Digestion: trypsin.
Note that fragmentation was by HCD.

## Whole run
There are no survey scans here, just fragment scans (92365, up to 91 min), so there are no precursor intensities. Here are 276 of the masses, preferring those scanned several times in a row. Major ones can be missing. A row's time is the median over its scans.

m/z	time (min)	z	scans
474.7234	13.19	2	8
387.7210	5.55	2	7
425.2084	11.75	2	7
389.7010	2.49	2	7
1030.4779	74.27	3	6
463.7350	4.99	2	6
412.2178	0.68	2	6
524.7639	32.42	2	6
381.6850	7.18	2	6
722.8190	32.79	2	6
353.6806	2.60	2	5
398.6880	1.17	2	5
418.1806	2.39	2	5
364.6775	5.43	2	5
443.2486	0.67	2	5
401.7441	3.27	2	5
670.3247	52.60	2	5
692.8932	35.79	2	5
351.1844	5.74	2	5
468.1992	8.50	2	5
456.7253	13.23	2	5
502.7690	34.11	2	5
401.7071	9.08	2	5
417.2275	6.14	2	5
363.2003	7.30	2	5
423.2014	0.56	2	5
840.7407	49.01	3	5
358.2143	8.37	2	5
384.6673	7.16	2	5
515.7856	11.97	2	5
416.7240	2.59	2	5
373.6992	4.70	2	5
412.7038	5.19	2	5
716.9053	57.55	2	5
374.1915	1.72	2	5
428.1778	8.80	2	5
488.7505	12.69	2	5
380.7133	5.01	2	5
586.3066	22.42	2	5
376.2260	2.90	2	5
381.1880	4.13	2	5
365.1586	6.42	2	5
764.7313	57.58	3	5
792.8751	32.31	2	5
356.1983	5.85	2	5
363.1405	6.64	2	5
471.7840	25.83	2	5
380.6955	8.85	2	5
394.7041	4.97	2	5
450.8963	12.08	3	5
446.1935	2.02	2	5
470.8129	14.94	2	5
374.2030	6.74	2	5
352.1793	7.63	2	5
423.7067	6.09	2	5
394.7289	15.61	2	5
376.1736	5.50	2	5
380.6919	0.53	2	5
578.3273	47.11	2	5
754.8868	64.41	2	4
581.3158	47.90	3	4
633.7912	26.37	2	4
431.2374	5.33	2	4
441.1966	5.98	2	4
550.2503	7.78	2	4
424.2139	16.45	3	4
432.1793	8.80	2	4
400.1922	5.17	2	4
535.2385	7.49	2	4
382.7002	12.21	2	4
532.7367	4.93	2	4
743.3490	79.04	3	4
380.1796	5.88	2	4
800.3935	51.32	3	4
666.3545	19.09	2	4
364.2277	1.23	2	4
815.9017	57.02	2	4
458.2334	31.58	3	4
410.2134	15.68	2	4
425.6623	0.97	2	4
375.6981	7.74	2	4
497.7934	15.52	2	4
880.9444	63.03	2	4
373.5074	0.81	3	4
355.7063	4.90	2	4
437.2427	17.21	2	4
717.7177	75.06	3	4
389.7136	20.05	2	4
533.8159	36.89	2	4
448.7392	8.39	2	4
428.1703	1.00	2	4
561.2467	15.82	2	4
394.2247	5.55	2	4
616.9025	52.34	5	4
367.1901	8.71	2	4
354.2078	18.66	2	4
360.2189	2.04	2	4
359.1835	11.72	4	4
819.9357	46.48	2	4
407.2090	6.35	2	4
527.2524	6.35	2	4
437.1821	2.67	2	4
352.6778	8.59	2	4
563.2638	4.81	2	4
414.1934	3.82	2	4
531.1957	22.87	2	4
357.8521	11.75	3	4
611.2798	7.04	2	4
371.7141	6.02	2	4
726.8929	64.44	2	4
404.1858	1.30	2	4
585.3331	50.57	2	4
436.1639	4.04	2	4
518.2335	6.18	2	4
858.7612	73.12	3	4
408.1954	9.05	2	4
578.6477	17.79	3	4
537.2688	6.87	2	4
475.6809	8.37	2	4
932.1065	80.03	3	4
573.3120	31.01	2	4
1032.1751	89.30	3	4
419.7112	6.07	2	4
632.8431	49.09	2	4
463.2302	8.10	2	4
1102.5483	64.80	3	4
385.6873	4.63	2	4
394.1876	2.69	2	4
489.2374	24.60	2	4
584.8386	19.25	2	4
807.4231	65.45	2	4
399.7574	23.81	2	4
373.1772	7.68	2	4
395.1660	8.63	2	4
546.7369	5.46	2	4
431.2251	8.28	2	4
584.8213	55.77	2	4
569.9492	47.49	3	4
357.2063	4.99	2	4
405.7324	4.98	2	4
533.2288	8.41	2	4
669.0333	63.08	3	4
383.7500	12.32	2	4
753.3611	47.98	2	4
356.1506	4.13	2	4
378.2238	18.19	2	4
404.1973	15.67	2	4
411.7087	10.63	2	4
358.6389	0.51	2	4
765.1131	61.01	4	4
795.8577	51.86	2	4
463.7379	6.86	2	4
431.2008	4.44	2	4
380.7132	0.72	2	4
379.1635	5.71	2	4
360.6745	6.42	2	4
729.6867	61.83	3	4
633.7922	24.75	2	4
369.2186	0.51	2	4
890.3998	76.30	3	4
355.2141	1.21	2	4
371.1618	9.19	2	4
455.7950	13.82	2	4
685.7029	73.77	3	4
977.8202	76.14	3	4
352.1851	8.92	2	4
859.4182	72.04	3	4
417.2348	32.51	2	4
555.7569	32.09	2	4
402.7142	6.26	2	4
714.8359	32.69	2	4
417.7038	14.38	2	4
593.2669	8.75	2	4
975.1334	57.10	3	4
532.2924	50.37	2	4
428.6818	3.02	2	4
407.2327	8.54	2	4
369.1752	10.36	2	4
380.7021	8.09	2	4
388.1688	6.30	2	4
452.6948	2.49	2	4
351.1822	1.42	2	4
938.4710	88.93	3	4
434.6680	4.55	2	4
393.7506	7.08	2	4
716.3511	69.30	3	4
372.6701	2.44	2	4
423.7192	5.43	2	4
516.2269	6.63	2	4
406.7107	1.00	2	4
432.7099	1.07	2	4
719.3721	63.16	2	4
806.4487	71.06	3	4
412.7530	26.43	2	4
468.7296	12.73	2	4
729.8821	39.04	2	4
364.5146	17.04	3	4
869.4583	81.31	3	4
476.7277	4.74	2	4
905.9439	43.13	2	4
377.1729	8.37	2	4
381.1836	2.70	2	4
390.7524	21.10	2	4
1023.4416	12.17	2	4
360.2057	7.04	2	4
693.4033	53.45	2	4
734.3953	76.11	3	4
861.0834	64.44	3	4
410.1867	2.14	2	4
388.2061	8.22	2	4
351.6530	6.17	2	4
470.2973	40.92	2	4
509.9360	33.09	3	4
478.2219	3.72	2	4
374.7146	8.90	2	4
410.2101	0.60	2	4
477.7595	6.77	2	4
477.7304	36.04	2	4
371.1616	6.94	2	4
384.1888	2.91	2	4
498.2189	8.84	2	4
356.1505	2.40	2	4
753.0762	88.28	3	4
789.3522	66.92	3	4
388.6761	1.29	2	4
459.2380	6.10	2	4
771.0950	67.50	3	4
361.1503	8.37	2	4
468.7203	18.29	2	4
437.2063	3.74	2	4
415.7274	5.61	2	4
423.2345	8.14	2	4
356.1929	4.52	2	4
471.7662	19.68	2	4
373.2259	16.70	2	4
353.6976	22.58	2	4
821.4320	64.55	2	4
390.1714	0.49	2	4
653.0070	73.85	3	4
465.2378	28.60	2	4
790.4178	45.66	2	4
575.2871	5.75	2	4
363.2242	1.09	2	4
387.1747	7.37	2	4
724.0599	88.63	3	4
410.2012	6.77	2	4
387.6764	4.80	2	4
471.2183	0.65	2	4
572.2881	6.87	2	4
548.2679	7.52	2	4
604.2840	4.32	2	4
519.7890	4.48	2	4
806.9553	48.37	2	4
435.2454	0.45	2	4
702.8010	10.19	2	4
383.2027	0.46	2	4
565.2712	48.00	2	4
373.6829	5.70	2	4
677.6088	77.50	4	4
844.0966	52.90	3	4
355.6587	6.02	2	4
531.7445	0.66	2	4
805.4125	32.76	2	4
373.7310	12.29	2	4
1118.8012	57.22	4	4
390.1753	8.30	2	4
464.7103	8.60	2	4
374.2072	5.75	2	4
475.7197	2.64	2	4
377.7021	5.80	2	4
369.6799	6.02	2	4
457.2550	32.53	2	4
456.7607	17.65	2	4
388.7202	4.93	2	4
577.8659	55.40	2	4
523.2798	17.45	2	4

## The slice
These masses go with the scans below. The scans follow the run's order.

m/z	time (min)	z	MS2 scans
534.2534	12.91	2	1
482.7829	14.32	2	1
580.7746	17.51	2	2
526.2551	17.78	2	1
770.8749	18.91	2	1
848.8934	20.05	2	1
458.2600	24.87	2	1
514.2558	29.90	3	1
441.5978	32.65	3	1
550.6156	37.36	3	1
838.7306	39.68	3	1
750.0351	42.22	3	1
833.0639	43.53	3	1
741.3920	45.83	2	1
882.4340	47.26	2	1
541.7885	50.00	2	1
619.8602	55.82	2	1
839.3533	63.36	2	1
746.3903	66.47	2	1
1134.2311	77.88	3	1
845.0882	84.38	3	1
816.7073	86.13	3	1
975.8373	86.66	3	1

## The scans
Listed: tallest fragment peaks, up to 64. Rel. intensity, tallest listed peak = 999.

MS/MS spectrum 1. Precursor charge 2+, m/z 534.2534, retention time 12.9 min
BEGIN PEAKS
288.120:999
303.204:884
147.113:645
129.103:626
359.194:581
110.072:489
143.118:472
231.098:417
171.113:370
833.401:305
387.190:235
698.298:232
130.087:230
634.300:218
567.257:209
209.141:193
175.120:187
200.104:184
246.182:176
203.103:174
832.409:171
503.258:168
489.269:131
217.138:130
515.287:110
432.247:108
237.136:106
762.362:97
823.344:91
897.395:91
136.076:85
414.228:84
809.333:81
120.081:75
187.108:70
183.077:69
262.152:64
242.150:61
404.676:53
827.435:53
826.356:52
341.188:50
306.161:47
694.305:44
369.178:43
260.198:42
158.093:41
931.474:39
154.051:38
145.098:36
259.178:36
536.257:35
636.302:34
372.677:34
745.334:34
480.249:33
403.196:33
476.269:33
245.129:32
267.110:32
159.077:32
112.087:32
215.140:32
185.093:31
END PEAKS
Likeliest peptide: AVAQMGTM[Oxidation]SR
Conf.: 0.95
Ions assigned: imm(R-NH3) 112.09, a2 143.12, y1-NH3 158.09, b2 171.11, y1 175.12, b3 242.15, y2 262.15, y7-H2O^2+ 404.68, y5-CH4SO 503.26, y5 567.26, y6-CH4SO 634.30, y6 698.30, y7-CH4SO 762.36, y7-NH3 809.33, y7 826.36, y8-CH4SO 833.40, y8 897.40

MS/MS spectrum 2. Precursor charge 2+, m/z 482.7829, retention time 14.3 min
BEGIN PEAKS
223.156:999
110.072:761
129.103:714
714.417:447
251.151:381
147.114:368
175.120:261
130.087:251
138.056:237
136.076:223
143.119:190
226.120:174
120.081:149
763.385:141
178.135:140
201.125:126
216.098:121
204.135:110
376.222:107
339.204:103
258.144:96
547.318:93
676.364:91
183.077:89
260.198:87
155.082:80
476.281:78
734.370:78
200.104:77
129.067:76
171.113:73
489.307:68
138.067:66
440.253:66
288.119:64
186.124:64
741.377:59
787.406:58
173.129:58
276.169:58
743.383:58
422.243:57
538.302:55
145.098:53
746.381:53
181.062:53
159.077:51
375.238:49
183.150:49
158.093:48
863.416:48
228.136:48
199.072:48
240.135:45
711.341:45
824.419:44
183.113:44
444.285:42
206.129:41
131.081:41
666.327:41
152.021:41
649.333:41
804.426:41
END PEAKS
Likeliest peptide: HIPQLTQK
Conf.: 0.60
Ions assigned: imm(H) 110.07, y1-H2O 129.10, y1-NH3 130.09, y1 147.11, a2 223.16, internal PQ 226.12, b2 251.15, y2-NH3 258.14, internal IPQ 339.20, y3 376.22, internal PQLT 440.25, y4 489.31, y6 714.42

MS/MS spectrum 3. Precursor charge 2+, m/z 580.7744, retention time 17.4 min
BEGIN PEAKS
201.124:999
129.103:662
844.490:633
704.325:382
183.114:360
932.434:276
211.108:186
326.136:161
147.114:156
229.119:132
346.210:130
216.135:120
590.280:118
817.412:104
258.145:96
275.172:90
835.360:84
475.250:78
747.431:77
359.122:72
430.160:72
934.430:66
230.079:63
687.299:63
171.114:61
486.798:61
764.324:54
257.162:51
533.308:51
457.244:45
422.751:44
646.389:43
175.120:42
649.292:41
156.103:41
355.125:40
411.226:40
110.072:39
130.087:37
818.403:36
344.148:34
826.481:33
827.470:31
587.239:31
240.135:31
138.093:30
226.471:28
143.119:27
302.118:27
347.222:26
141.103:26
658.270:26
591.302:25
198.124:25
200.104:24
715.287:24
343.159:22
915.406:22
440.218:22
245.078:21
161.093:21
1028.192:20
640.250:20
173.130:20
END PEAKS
Likeliest peptide: EVDINDEAQK
Conf.: 0.99
Ions assigned: y1-H2O 129.10, y1-NH3 130.09, y1 147.11, internal AQ 200.10, a2 201.12, b2-H2O 211.11, b2 229.12, internal ND 230.08, internal DE 245.08, y2-H2O 257.16, y2-NH3 258.15, y2 275.17, b3-H2O 326.14, b3 344.15, y3 346.21, internal NDE 359.12, internal NDEA 430.16, y4-H2O 457.24, y4 475.25, y5 590.28, y6-NH3 687.30, y6 704.33, y7 817.41, y8-NH3 915.41, y8 932.43

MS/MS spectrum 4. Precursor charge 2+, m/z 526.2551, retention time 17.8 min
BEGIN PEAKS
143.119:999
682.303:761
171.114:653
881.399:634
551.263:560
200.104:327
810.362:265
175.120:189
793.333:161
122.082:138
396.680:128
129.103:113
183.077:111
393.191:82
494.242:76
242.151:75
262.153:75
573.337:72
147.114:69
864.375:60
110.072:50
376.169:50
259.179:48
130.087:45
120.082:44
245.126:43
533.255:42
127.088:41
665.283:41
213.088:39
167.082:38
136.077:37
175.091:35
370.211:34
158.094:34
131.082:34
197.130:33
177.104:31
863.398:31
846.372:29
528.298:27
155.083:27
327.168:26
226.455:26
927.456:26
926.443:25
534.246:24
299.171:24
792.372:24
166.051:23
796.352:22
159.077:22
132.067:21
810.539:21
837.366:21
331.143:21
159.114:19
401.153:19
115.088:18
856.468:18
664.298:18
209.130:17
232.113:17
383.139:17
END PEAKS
Against scan 1, this peptide measures about 16.00 Da lighter. Shared peaks include scan 1's b2, b3, y1 and y2. Moved by the same mass: that scan's y5 to 551.26, y6 to 682.30, y7 to 810.36, y8 to 881.40.
Likeliest peptide: AVAQMGTMSR
Conf.: 0.99
Ions assigned: internal GT-CO 131.08, a2 143.12, y1-NH3 158.09, internal GT 159.08, b2 171.11, y1 175.12, internal AQ 200.10, b3 242.15, y2-NH3 245.13, y2 262.15, internal VAQ 299.17, internal AQM 331.14, b4 370.21, y3-NH3 376.17, y3 393.19, y7-H2O^2+ 396.68, y4 494.24, y5-H2O 533.26, y5 551.26, y6-H2O 664.30, y6-NH3 665.28, y6 682.30, y7-NH3 793.33, y7 810.36, y8-H2O 863.40, y8-NH3 864.38, y8 881.40

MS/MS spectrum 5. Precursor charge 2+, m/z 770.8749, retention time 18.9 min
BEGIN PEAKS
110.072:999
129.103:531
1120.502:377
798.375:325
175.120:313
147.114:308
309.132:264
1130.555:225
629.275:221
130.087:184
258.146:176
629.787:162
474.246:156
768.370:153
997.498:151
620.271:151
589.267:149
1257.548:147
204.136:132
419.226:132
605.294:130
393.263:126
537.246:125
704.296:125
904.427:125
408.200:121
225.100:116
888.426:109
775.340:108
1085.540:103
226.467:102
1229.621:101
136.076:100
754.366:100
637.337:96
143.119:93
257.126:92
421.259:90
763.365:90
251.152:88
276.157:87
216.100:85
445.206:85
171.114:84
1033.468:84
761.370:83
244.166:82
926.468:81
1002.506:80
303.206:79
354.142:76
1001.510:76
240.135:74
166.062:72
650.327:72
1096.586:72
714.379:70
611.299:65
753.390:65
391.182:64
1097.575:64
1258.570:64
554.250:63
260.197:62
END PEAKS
Likeliest peptide: GIIHSEMPAGEGSQK
Conf.: 0.99
Ions assigned: imm(H) 110.07, y1-H2O 129.10, y1-NH3 130.09, a2 143.12, y1 147.11, b2 171.11, y2-NH3 258.15, internal HSE 354.14, a4 393.26, y4 419.23, b4 421.26, y6 605.29, y12-H2O^2+ 620.27, y12^2+ 629.28, b6 637.34, b7 768.37, y9 904.43, y10 1033.47, y11 1120.50, y12 1257.55

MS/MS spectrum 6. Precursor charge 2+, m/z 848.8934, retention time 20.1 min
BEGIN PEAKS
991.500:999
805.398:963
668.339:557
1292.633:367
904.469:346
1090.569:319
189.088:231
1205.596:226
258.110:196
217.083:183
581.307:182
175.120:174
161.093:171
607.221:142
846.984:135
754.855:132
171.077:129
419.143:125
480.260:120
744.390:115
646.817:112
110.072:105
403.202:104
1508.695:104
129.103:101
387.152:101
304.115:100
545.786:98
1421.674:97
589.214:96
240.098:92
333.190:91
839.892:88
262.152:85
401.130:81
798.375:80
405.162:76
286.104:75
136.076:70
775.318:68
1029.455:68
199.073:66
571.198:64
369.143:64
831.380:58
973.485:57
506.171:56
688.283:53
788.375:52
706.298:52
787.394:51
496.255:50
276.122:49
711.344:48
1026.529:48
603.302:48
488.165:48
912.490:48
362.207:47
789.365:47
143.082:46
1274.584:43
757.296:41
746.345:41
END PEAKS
Likeliest peptide: TSSESDVSVHSTFASR
Conf.: 0.99
Ions assigned: imm(H) 110.07, a2 161.09, b2-H2O 171.08, y1 175.12, b2 189.09, internal SE-H2O 199.07, internal SE 217.08, b3-H2O 258.11, y2 262.15, b3 276.12, internal SSE-H2O 286.10, internal SSE 304.12, y3 333.19, b4-H2O 387.15, b4 405.16, internal SESD 419.14, y4 480.26, y9^2+ 496.26, y10^2+ 545.79, y5 581.31, b6-H2O 589.21, y11^2+ 603.30, b6 607.22, y12^2+ 646.82, y6 668.34, b7-H2O 688.28, b7 706.30, y13^2+ 711.34, y14-NH3^2+ 746.35, y14^2+ 754.86, b8-H2O 775.32, y7-H2O 787.39, y7-NH3 788.38, y15-H2O^2+ 789.37, y15^2+ 798.38, y7 805.40, p-H2O^2+ 839.89, y8 904.47, y9-H2O 973.49, y9 991.50, b10 1029.46, y10 1090.57, y11 1205.60, y12 1292.63, y13 1421.67, y14 1508.70

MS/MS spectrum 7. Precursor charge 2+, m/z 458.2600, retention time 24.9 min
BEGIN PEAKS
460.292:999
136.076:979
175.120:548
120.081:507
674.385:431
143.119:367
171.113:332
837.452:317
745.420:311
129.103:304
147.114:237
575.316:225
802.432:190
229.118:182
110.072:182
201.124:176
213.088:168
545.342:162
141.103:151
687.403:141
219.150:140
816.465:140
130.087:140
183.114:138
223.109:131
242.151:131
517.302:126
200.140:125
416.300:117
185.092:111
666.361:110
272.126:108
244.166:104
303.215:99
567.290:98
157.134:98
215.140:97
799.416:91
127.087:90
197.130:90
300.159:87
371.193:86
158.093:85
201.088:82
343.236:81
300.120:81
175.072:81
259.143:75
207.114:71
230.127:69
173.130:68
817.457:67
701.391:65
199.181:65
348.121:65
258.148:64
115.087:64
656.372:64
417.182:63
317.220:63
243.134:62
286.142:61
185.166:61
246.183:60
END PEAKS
Likeliest peptide: LDAVAEAVK
Conf.: 0.90
Ions assigned: y1-H2O 129.10, y1-NH3 130.09, y1 147.11, a2 201.12, b2 229.12, y2 246.18, b3 300.16, y3 317.22, y5 517.30, y7 687.40, y8 802.43

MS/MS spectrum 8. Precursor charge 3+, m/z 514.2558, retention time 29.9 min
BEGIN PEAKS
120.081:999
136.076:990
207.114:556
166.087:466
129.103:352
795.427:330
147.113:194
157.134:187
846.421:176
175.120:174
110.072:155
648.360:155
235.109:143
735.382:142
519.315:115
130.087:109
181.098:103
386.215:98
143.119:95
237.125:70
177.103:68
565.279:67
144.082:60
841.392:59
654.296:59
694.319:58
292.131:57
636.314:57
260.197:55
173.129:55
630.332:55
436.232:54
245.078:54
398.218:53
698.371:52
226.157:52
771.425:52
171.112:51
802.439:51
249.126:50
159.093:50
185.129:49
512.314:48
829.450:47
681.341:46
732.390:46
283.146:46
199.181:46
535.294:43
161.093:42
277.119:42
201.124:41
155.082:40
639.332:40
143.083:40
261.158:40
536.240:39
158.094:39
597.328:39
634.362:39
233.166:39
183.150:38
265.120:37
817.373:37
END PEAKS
Likeliest peptide: KPEEITKDEYAAF
Conf.: 0.70
Ions assigned: imm(F) 120.08, imm(Y) 136.08, y1 166.09, b2 226.16, y2 237.13, internal KDEY 536.24, b5 597.33, b6-NH3 681.34, b6 698.37

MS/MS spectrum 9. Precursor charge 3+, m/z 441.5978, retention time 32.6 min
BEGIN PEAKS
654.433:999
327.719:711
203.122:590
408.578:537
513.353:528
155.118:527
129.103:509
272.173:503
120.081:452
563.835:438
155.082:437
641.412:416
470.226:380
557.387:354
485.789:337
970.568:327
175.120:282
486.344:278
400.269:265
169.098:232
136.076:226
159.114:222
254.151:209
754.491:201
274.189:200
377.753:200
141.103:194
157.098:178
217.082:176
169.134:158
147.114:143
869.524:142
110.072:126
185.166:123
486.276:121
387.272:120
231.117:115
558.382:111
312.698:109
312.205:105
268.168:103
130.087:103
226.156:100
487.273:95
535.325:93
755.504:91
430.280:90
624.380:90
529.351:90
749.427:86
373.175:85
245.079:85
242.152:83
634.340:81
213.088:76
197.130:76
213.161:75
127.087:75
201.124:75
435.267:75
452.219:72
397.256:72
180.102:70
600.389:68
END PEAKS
Likeliest peptide: VPGVTDIQLKPR
Conf.: 0.99
Ions assigned: a2 169.13, y1 175.12, b2 197.13, a3 226.16, b3 254.15, y2 272.17, y5-NH3^2+ 312.70, internal GVTD 373.18, y6^2+ 377.75, y3 400.27, y11^3+ 408.58, y7^2+ 435.27, internal PGVTD 470.23, y8^2+ 485.79, y4 513.35, y9^2+ 535.33, y10^2+ 563.84, y5-NH3 624.38, y5 641.41, y6 754.49, y7 869.52, y8 970.57

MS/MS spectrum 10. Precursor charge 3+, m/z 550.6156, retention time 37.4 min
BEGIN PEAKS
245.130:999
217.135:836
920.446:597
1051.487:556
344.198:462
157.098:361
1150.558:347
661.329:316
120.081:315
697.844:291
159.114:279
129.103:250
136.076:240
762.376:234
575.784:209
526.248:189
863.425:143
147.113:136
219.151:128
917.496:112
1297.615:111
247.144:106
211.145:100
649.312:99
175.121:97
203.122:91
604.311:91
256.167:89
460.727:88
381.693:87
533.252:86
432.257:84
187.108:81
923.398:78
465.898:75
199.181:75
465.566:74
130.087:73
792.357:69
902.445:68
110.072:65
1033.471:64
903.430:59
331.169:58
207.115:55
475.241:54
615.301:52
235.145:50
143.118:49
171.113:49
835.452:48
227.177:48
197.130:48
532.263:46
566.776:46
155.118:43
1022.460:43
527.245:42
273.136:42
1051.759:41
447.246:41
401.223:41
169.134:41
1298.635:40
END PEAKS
Likeliest peptide: VGVPFVMGTTGGDREK
Conf.: 0.99
Ions assigned: imm(F) 120.08, a2 129.10, y1-NH3 130.09, y1 147.11, b2 157.10, internal VP-CO 169.13, internal VP 197.13, internal PF-CO 217.14, internal FV-CO 219.15, internal PF 245.13, internal FV 247.14, b3 256.17, y6^2+ 331.17, internal VPF 344.20, y7^2+ 381.69, y3 432.26, y9^2+ 460.73, y13^3+ 465.57, y13^3+ 13C 465.90, internal PFVM 475.24, y10^2+ 526.25, internal PFVMG 532.26, y11-H2O^2+ 566.78, y11^2+ 575.78, y5 604.31, y12^2+ 649.31, y6 661.33, y13^2+ 697.84, y7 762.38, y8 863.43, y9-H2O 902.45, y9 920.45, y10-H2O 1033.47, y10 1051.49, y11 1150.56, y12 1297.62

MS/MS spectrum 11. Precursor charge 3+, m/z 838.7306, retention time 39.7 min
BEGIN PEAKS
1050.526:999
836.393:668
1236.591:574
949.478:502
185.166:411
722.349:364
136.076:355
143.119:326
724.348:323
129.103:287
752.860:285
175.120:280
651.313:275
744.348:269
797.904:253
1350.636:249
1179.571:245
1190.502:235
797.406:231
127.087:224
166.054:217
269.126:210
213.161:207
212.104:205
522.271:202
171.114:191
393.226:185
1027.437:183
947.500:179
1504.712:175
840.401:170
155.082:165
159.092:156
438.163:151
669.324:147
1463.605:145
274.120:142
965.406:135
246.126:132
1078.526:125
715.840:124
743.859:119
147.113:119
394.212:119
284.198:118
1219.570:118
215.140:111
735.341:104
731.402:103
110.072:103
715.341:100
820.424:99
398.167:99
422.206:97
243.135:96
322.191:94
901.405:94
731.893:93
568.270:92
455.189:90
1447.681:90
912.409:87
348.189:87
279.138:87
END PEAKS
Likeliest peptide: no confident match

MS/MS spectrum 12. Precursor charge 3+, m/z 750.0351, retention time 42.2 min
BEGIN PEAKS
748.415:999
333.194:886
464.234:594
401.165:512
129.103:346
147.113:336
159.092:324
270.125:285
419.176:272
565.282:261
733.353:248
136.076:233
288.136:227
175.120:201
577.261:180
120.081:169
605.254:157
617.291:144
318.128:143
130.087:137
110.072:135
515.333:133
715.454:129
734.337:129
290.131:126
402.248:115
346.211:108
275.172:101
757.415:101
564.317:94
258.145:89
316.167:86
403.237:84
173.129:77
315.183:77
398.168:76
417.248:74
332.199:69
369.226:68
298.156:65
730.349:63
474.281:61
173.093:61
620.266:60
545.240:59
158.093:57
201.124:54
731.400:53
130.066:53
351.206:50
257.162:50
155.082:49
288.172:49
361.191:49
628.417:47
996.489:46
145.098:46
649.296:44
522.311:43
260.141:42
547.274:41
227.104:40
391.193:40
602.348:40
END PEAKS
Likeliest peptide: ATVGPDEPHAASTAWPDGVLEK
Conf.: 0.55
Ions assigned: imm(H) 110.07, y1-H2O 129.10, y2-NH3^2+ 130.07, y1-NH3 130.09, a2 145.10, y1 147.11, b2-H2O 155.08, imm(W) 159.09, b2 173.09, y2-H2O 258.15, y7 757.42

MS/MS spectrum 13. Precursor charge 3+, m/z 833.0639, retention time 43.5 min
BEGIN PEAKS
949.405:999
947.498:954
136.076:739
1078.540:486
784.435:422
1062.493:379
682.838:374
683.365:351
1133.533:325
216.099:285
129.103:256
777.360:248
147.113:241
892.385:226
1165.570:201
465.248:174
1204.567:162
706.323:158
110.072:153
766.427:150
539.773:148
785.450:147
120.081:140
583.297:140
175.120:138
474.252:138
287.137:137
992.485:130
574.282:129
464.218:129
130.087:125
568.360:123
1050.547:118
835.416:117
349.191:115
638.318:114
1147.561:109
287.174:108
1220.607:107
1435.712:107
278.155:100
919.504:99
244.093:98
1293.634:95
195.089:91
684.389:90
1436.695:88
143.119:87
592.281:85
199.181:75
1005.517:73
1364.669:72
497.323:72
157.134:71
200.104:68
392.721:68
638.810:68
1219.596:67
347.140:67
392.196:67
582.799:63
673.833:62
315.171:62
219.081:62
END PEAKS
Likeliest peptide: RVQLADTYMSQAALGDANQDAMK
Conf.: 0.99
Ions assigned: y1-H2O 129.10, y1-NH3 130.09, imm(Y) 136.08, y1 147.11, internal QA 200.10, internal SQ 216.10, internal MS 219.08, internal QD 244.09, y2 278.16, internal SQA 287.14, internal MSQ 347.14, y3 349.19, b7^2+ 392.72, y4 464.22, b8-H2O^2+ 465.25, b8^2+ 474.25, b4 497.32, b9^2+ 539.77, b5 568.36, b10-H2O^2+ 574.28, y5 592.28, b11-H2O^2+ 638.32, b11-NH3^2+ 638.81, b12-H2O^2+ 673.83, b12^2+ 682.84, y6 706.32, b7-H2O 766.43, y7 777.36, b7 784.44, y8 892.39, a8 919.50, b8 947.50, y9 949.41, a9 1050.55, y10 1062.49, b9 1078.54, y11 1133.53, b10-H2O 1147.56, b10 1165.57, y12 1204.57, b11 1293.63, b12 1364.67, b13 1435.71

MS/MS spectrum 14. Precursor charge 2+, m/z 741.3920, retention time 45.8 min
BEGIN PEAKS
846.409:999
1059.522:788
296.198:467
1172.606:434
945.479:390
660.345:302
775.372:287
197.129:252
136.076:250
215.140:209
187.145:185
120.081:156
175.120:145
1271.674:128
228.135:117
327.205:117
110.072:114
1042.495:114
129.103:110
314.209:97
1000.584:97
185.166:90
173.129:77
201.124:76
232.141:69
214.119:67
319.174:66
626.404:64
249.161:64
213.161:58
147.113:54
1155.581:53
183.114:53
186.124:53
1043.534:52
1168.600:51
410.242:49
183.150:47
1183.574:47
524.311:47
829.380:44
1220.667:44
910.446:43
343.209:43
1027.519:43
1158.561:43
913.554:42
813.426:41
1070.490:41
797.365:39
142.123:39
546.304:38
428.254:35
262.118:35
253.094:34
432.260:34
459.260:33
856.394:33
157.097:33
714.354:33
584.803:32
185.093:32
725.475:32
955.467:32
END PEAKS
Likeliest peptide: FNGYSSTVGILPAR
Conf.: 0.90
Ions assigned: imm(F) 120.08, imm(Y) 136.08, y1 175.12, b2 262.12, y3 343.21, y6 626.40, y7 725.48, b8 856.39, y9 913.55, y10 1000.58, y12 1220.67

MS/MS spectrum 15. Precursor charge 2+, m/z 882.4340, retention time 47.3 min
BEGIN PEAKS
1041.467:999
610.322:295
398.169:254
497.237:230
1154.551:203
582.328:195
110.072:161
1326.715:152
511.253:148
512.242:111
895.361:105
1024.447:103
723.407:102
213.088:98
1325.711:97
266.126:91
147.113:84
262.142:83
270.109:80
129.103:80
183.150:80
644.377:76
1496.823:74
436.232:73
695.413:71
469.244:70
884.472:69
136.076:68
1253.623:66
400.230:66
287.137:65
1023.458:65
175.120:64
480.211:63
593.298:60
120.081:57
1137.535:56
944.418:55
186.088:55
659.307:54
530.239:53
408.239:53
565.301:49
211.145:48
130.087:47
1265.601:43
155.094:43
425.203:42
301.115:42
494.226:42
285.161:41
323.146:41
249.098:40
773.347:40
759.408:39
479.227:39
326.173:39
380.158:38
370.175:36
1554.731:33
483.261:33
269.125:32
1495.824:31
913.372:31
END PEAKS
Likeliest peptide: LPDGQVIPGNNFSYDK
Conf.: 0.99
Ions assigned: imm(F) 120.08, y1-H2O 129.10, y1-NH3 130.09, imm(Y) 136.08, y1 147.11, a2 183.15, internal GQ 186.09, b2 211.15, internal PD 213.09, y2 262.14, internal PGN 269.13, internal PDG 270.11, internal DGQ 301.12, b3 326.17, internal PDGQ 398.17, y3 425.20, a5 483.26, b5-NH3 494.23, internal PDGQV 497.24, b5 511.25, y4 512.24, internal PGNNF 530.24, a6 582.33, b6-NH3 593.30, b6 610.32, y5 659.31, a7 695.41, b7 723.41, y6 773.35, y8 944.42, y9-H2O 1023.46, y9-NH3 1024.45, y9 1041.47, y10-NH3 1137.54, y10 1154.55, y11 1253.62

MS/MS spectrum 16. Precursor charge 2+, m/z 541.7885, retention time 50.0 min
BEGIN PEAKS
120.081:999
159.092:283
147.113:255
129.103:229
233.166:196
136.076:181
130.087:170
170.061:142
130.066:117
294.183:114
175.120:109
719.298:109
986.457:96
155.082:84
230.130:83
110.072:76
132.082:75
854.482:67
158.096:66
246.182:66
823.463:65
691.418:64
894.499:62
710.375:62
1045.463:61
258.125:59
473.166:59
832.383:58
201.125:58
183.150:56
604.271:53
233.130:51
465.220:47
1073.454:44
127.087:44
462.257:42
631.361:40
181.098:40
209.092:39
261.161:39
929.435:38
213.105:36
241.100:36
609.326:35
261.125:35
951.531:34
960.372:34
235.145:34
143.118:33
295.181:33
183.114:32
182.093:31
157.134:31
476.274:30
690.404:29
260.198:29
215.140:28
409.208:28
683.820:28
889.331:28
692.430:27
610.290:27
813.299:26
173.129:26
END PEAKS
Likeliest peptide: WALTFSEVK as its M+2 isotope
Conf.: 0.90
Ions assigned: imm(F) 120.08, y1-H2O 129.10, y1-NH3 130.09, y1 147.11, imm(W) 159.09, internal LT 215.14, a2 230.13, y2 246.18, b2 258.13, y4 462.26, y5 609.33, y6 710.38, y7 823.46, y8 894.50

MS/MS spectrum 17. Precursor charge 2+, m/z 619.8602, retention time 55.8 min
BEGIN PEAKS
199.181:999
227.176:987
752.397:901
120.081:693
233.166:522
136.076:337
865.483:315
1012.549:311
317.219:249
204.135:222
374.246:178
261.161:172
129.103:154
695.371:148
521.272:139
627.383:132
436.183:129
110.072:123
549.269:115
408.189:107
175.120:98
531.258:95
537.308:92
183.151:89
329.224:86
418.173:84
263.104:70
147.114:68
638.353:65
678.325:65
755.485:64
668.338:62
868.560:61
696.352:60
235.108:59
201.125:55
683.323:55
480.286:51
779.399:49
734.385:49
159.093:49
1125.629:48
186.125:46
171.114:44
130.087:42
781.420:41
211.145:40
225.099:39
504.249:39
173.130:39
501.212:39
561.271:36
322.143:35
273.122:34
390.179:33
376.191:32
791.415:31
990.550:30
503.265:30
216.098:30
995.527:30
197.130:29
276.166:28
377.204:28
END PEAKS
Likeliest peptide: ILFIGGTGYIGK
Conf.: 0.99
Ions assigned: imm(F) 120.08, y1-H2O 129.10, y1-NH3 130.09, imm(Y) 136.08, y1 147.11, internal IG 171.11, y2-H2O 186.13, a2 199.18, y2 204.14, internal GGT 216.10, b2 227.18, internal LF-CO 233.17, internal LF 261.16, internal GGTG 273.12, y3 317.22, internal TGY 322.14, b3 374.25, y4 480.29, y5 537.31, y6 638.35, y7 695.37, y8-H2O 734.39, y8 752.40, y9 865.48, y10-NH3 995.53, y10 1012.55, y11 1125.63

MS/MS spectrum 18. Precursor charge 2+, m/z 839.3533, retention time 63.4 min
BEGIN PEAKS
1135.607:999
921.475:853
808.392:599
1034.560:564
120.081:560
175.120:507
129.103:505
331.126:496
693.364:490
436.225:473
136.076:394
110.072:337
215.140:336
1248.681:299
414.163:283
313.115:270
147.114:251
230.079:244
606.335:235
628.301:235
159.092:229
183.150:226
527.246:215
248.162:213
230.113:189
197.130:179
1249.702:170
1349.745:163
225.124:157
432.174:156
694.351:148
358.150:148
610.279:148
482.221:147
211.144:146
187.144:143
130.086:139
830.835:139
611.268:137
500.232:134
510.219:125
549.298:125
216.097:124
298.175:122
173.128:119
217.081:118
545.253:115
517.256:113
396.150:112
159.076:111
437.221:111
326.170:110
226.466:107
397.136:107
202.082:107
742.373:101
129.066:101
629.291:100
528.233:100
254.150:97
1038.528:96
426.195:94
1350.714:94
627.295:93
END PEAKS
Likeliest peptide: no peptide assigned

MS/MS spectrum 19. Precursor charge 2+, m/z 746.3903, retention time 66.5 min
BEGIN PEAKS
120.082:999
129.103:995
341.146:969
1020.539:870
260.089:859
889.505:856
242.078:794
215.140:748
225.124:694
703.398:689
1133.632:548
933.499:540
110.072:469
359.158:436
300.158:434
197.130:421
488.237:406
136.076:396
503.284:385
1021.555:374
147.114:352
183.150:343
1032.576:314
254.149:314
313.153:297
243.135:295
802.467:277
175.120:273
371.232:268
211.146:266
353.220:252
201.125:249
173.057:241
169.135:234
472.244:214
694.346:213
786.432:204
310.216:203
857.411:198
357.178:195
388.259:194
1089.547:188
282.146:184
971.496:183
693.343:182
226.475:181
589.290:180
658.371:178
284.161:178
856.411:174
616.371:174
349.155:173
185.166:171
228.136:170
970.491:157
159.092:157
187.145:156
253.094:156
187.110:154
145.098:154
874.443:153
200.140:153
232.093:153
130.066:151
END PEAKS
Likeliest peptide: DGSVLMSVSLDQLK
Conf.: 0.99
Ions assigned: y1-H2O 129.10, y1 147.11, b2 173.06, a3 232.09, b3-H2O 242.08, b3 260.09, b4-H2O 341.15, internal LDQ 357.18, b4 359.16, y3-NH3 371.23, y3 388.26, b5 472.24, y4 503.28, y5 616.37, y6 703.40, y7 802.47, y8 889.51, b10-H2O 971.50, y9 1020.54, y10 1133.63

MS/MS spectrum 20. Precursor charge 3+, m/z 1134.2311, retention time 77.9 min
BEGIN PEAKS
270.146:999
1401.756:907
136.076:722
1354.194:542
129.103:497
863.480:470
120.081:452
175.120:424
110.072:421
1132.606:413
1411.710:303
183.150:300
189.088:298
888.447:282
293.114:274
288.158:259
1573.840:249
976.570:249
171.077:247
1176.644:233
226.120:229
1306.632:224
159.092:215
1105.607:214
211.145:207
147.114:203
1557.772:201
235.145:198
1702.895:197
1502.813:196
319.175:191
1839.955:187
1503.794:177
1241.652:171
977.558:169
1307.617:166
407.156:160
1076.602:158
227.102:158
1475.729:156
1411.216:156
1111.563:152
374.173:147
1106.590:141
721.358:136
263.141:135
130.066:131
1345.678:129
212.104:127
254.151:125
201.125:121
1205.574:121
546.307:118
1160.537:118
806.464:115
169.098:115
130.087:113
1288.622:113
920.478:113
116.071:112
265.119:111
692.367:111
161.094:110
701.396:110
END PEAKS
Likeliest peptide: STVYENPEFLAYFHEATPQAELGFLNIGSR
Conf.: 0.90
Ions assigned: imm(H) 110.07, imm(F) 120.08, imm(Y) 136.08, a2 161.09, b2-H2O 171.08, y1 175.12, b2 189.09, internal TV 201.13, internal NP 212.10, internal PQ 226.12, internal PE 227.10, internal VY-CO 235.15, internal VY 263.14, internal YE-CO 265.12, b3-H2O 270.15, b3 288.16, internal YE 293.11, y3 319.18, internal PEF 374.17, internal YEN 407.16, y5 546.31, y13-H2O^2+ 692.37, y13^2+ 701.40, internal PEFLAY 721.36, y7 806.46, y8 863.48, y17^2+ 920.48, y9 976.57, y10 1105.61, y11 1176.64, y24-NH3^2+ 1345.68, y24^2+ 1354.19, y13 1401.76, y25^2+ 1411.22, y25^2+ 13C 1411.71, y26^2+ 1475.73, y14 1502.81, y15 1573.84, y16 1702.90, y17 1839.96

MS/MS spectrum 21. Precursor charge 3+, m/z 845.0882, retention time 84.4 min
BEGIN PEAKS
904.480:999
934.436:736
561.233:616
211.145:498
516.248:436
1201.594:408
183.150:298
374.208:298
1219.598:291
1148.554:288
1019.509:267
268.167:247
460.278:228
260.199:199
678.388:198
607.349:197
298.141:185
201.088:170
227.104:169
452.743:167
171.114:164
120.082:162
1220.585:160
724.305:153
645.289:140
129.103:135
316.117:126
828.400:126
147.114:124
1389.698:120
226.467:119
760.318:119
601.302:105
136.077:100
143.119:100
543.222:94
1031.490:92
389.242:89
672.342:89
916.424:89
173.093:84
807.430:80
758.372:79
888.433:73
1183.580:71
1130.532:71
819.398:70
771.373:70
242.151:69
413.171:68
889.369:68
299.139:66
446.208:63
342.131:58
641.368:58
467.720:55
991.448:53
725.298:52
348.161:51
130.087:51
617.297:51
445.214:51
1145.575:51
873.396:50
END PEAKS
Likeliest peptide: PLYPGGSFDPLGLAEDPEAFAELK
Conf.: 0.99
Ions assigned: imm(F) 120.08, y1-H2O 129.10, y1-NH3 130.09, imm(Y) 136.08, internal LG-CO 143.12, y1 147.11, internal LG 171.11, internal AE-CO 173.09, a2 183.15, internal AE 201.09, b2 211.15, internal PE 227.10, internal GLA 242.15, y2 260.20, internal PLG 268.17, internal PEA 298.14, internal PGGS 299.14, internal AED 316.12, internal EDP 342.13, b3 374.21, y3 389.24, internal AEDP 413.17, internal PEAF 445.21, internal PGGSF 446.21, y8^2+ 452.74, y4 460.28, internal PEAFA 516.25, internal PGGSFD 561.23, y5 607.35, internal PEAFAE 645.29, b7 672.34, y6 678.39, y7 807.43, y8 904.48, b9-H2O 916.42, b9 934.44, y9 1019.51, b10 1031.49, y10 1148.55, b12-H2O 1183.58, b12 1201.59, y11 1219.60, y13 1389.70

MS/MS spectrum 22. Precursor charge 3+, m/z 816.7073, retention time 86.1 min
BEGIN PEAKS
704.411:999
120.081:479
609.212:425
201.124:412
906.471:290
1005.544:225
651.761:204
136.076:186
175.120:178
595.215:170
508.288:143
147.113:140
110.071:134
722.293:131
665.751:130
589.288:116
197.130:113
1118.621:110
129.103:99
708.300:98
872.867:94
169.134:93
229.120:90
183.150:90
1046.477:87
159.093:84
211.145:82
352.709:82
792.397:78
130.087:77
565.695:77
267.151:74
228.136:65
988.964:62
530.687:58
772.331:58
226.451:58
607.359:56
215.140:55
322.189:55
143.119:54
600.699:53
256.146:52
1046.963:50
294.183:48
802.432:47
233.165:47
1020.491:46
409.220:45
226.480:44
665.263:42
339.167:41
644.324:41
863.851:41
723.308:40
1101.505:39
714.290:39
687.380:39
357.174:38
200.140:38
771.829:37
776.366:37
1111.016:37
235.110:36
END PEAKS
Likeliest peptide: DLQDDFMGGAEIIVSDPVVSFR and a calcium ion in place of two protons (+37.947 Da), position not fixed by the fragments
Conf.: 0.90
Ions assigned: imm(F) 120.08, internal PV-CO 169.13, y1 175.12, internal PV 197.13, a2 201.12, b2 229.12, internal SF 235.11, y2 322.19, b3-H2O 339.17, y6^2+ 352.71, b3 357.17, y3 409.22, y4 508.29, y5 607.36, y6-NH3 687.38, y6 704.41, y15^2+ 792.40, y8 906.47, y18^2+ 988.96, y9 1005.54, y19^2+ 1046.48, y20-H2O^2+ 1101.51, y10 1118.62

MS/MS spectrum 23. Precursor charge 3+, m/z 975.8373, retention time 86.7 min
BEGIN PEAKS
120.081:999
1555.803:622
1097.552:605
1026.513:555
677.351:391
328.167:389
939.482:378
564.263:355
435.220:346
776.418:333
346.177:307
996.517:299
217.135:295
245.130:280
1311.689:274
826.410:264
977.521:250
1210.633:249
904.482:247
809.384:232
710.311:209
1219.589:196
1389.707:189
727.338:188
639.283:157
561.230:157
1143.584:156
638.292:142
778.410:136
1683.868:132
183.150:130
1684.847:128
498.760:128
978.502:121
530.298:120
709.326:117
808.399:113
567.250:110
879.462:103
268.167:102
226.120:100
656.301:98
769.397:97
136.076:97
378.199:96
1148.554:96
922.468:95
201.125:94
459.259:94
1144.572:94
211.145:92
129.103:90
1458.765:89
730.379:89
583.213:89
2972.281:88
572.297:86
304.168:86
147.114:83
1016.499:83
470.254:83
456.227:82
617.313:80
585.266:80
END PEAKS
Likeliest peptide: EVNNQAAVLGFVGAPFTLASYVIEGGSSK
Conf.: 0.99
Ions assigned: imm(F) 120.08, y1-H2O 129.10, imm(Y) 136.08, y1 147.11, a2 201.13, internal PF-CO 217.14, internal GAP 226.12, internal PF 245.13, internal GFV 304.17, internal PFT-H2O 328.17, internal PFT 346.18, y4 378.20, y5 435.22, internal PFTL 459.26, internal PFTLA 530.30, y6 564.26, b5-H2O 567.25, b5 585.27, b6-H2O 638.29, b6-NH3 639.28, b6 656.30, y7 677.35, b7-H2O 709.33, b7-NH3 710.31, b7 727.34, y15-H2O^2+ 769.40, y8 776.42, y15^2+ 778.41, b8-H2O 808.40, b8-NH3 809.38, b8 826.41, b9-NH3 922.47, b9 939.48, b10-H2O 978.50, b10 996.52, y10 1026.51, y11 1097.55, b11 1143.58, y12 1210.63, y13 1311.69, y14 1458.77, y15 1555.80, y17 1683.87

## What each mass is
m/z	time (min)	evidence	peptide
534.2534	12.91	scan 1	AVAQMGTM[Oxidation]SR
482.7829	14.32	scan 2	HIPQLTQK (uncertain)
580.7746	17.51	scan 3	EVDINDEAQK
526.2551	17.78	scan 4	AVAQMGTMSR
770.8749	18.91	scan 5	GIIHSEMPAGEGSQK
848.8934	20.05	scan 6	TSSESDVSVHSTFASR
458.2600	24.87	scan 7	LDAVAEAVK
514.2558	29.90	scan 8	KPEEITKDEYAAF (uncertain)
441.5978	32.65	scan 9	VPGVTDIQLKPR
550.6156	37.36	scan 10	VGVPFVMGTTGGDREK
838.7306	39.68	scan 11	no label
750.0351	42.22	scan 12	ATVGPDEPHAASTAWPDGVLEK (uncertain)
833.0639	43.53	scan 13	RVQLADTYMSQAALGDANQDAMK
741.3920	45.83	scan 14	FNGYSSTVGILPAR
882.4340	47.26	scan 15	LPDGQVIPGNNFSYDK
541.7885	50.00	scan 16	WALTFSEVK as its M+2 isotope
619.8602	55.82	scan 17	ILFIGGTGYIGK
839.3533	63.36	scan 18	no label
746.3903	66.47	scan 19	DGSVLMSVSLDQLK
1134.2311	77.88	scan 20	STVYENPEFLAYFHEATPQAELGFLNIGSR
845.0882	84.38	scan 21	PLYPGGSFDPLGLAEDPEAFAELK
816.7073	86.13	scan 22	DLQDDFMGGAEIIVSDPVVSFR, carrying a calcium ion in place of two protons (+37.947 Da) at an undetermined site
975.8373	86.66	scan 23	EVNNQAAVLGFVGAPFTLASYVIEGGSSK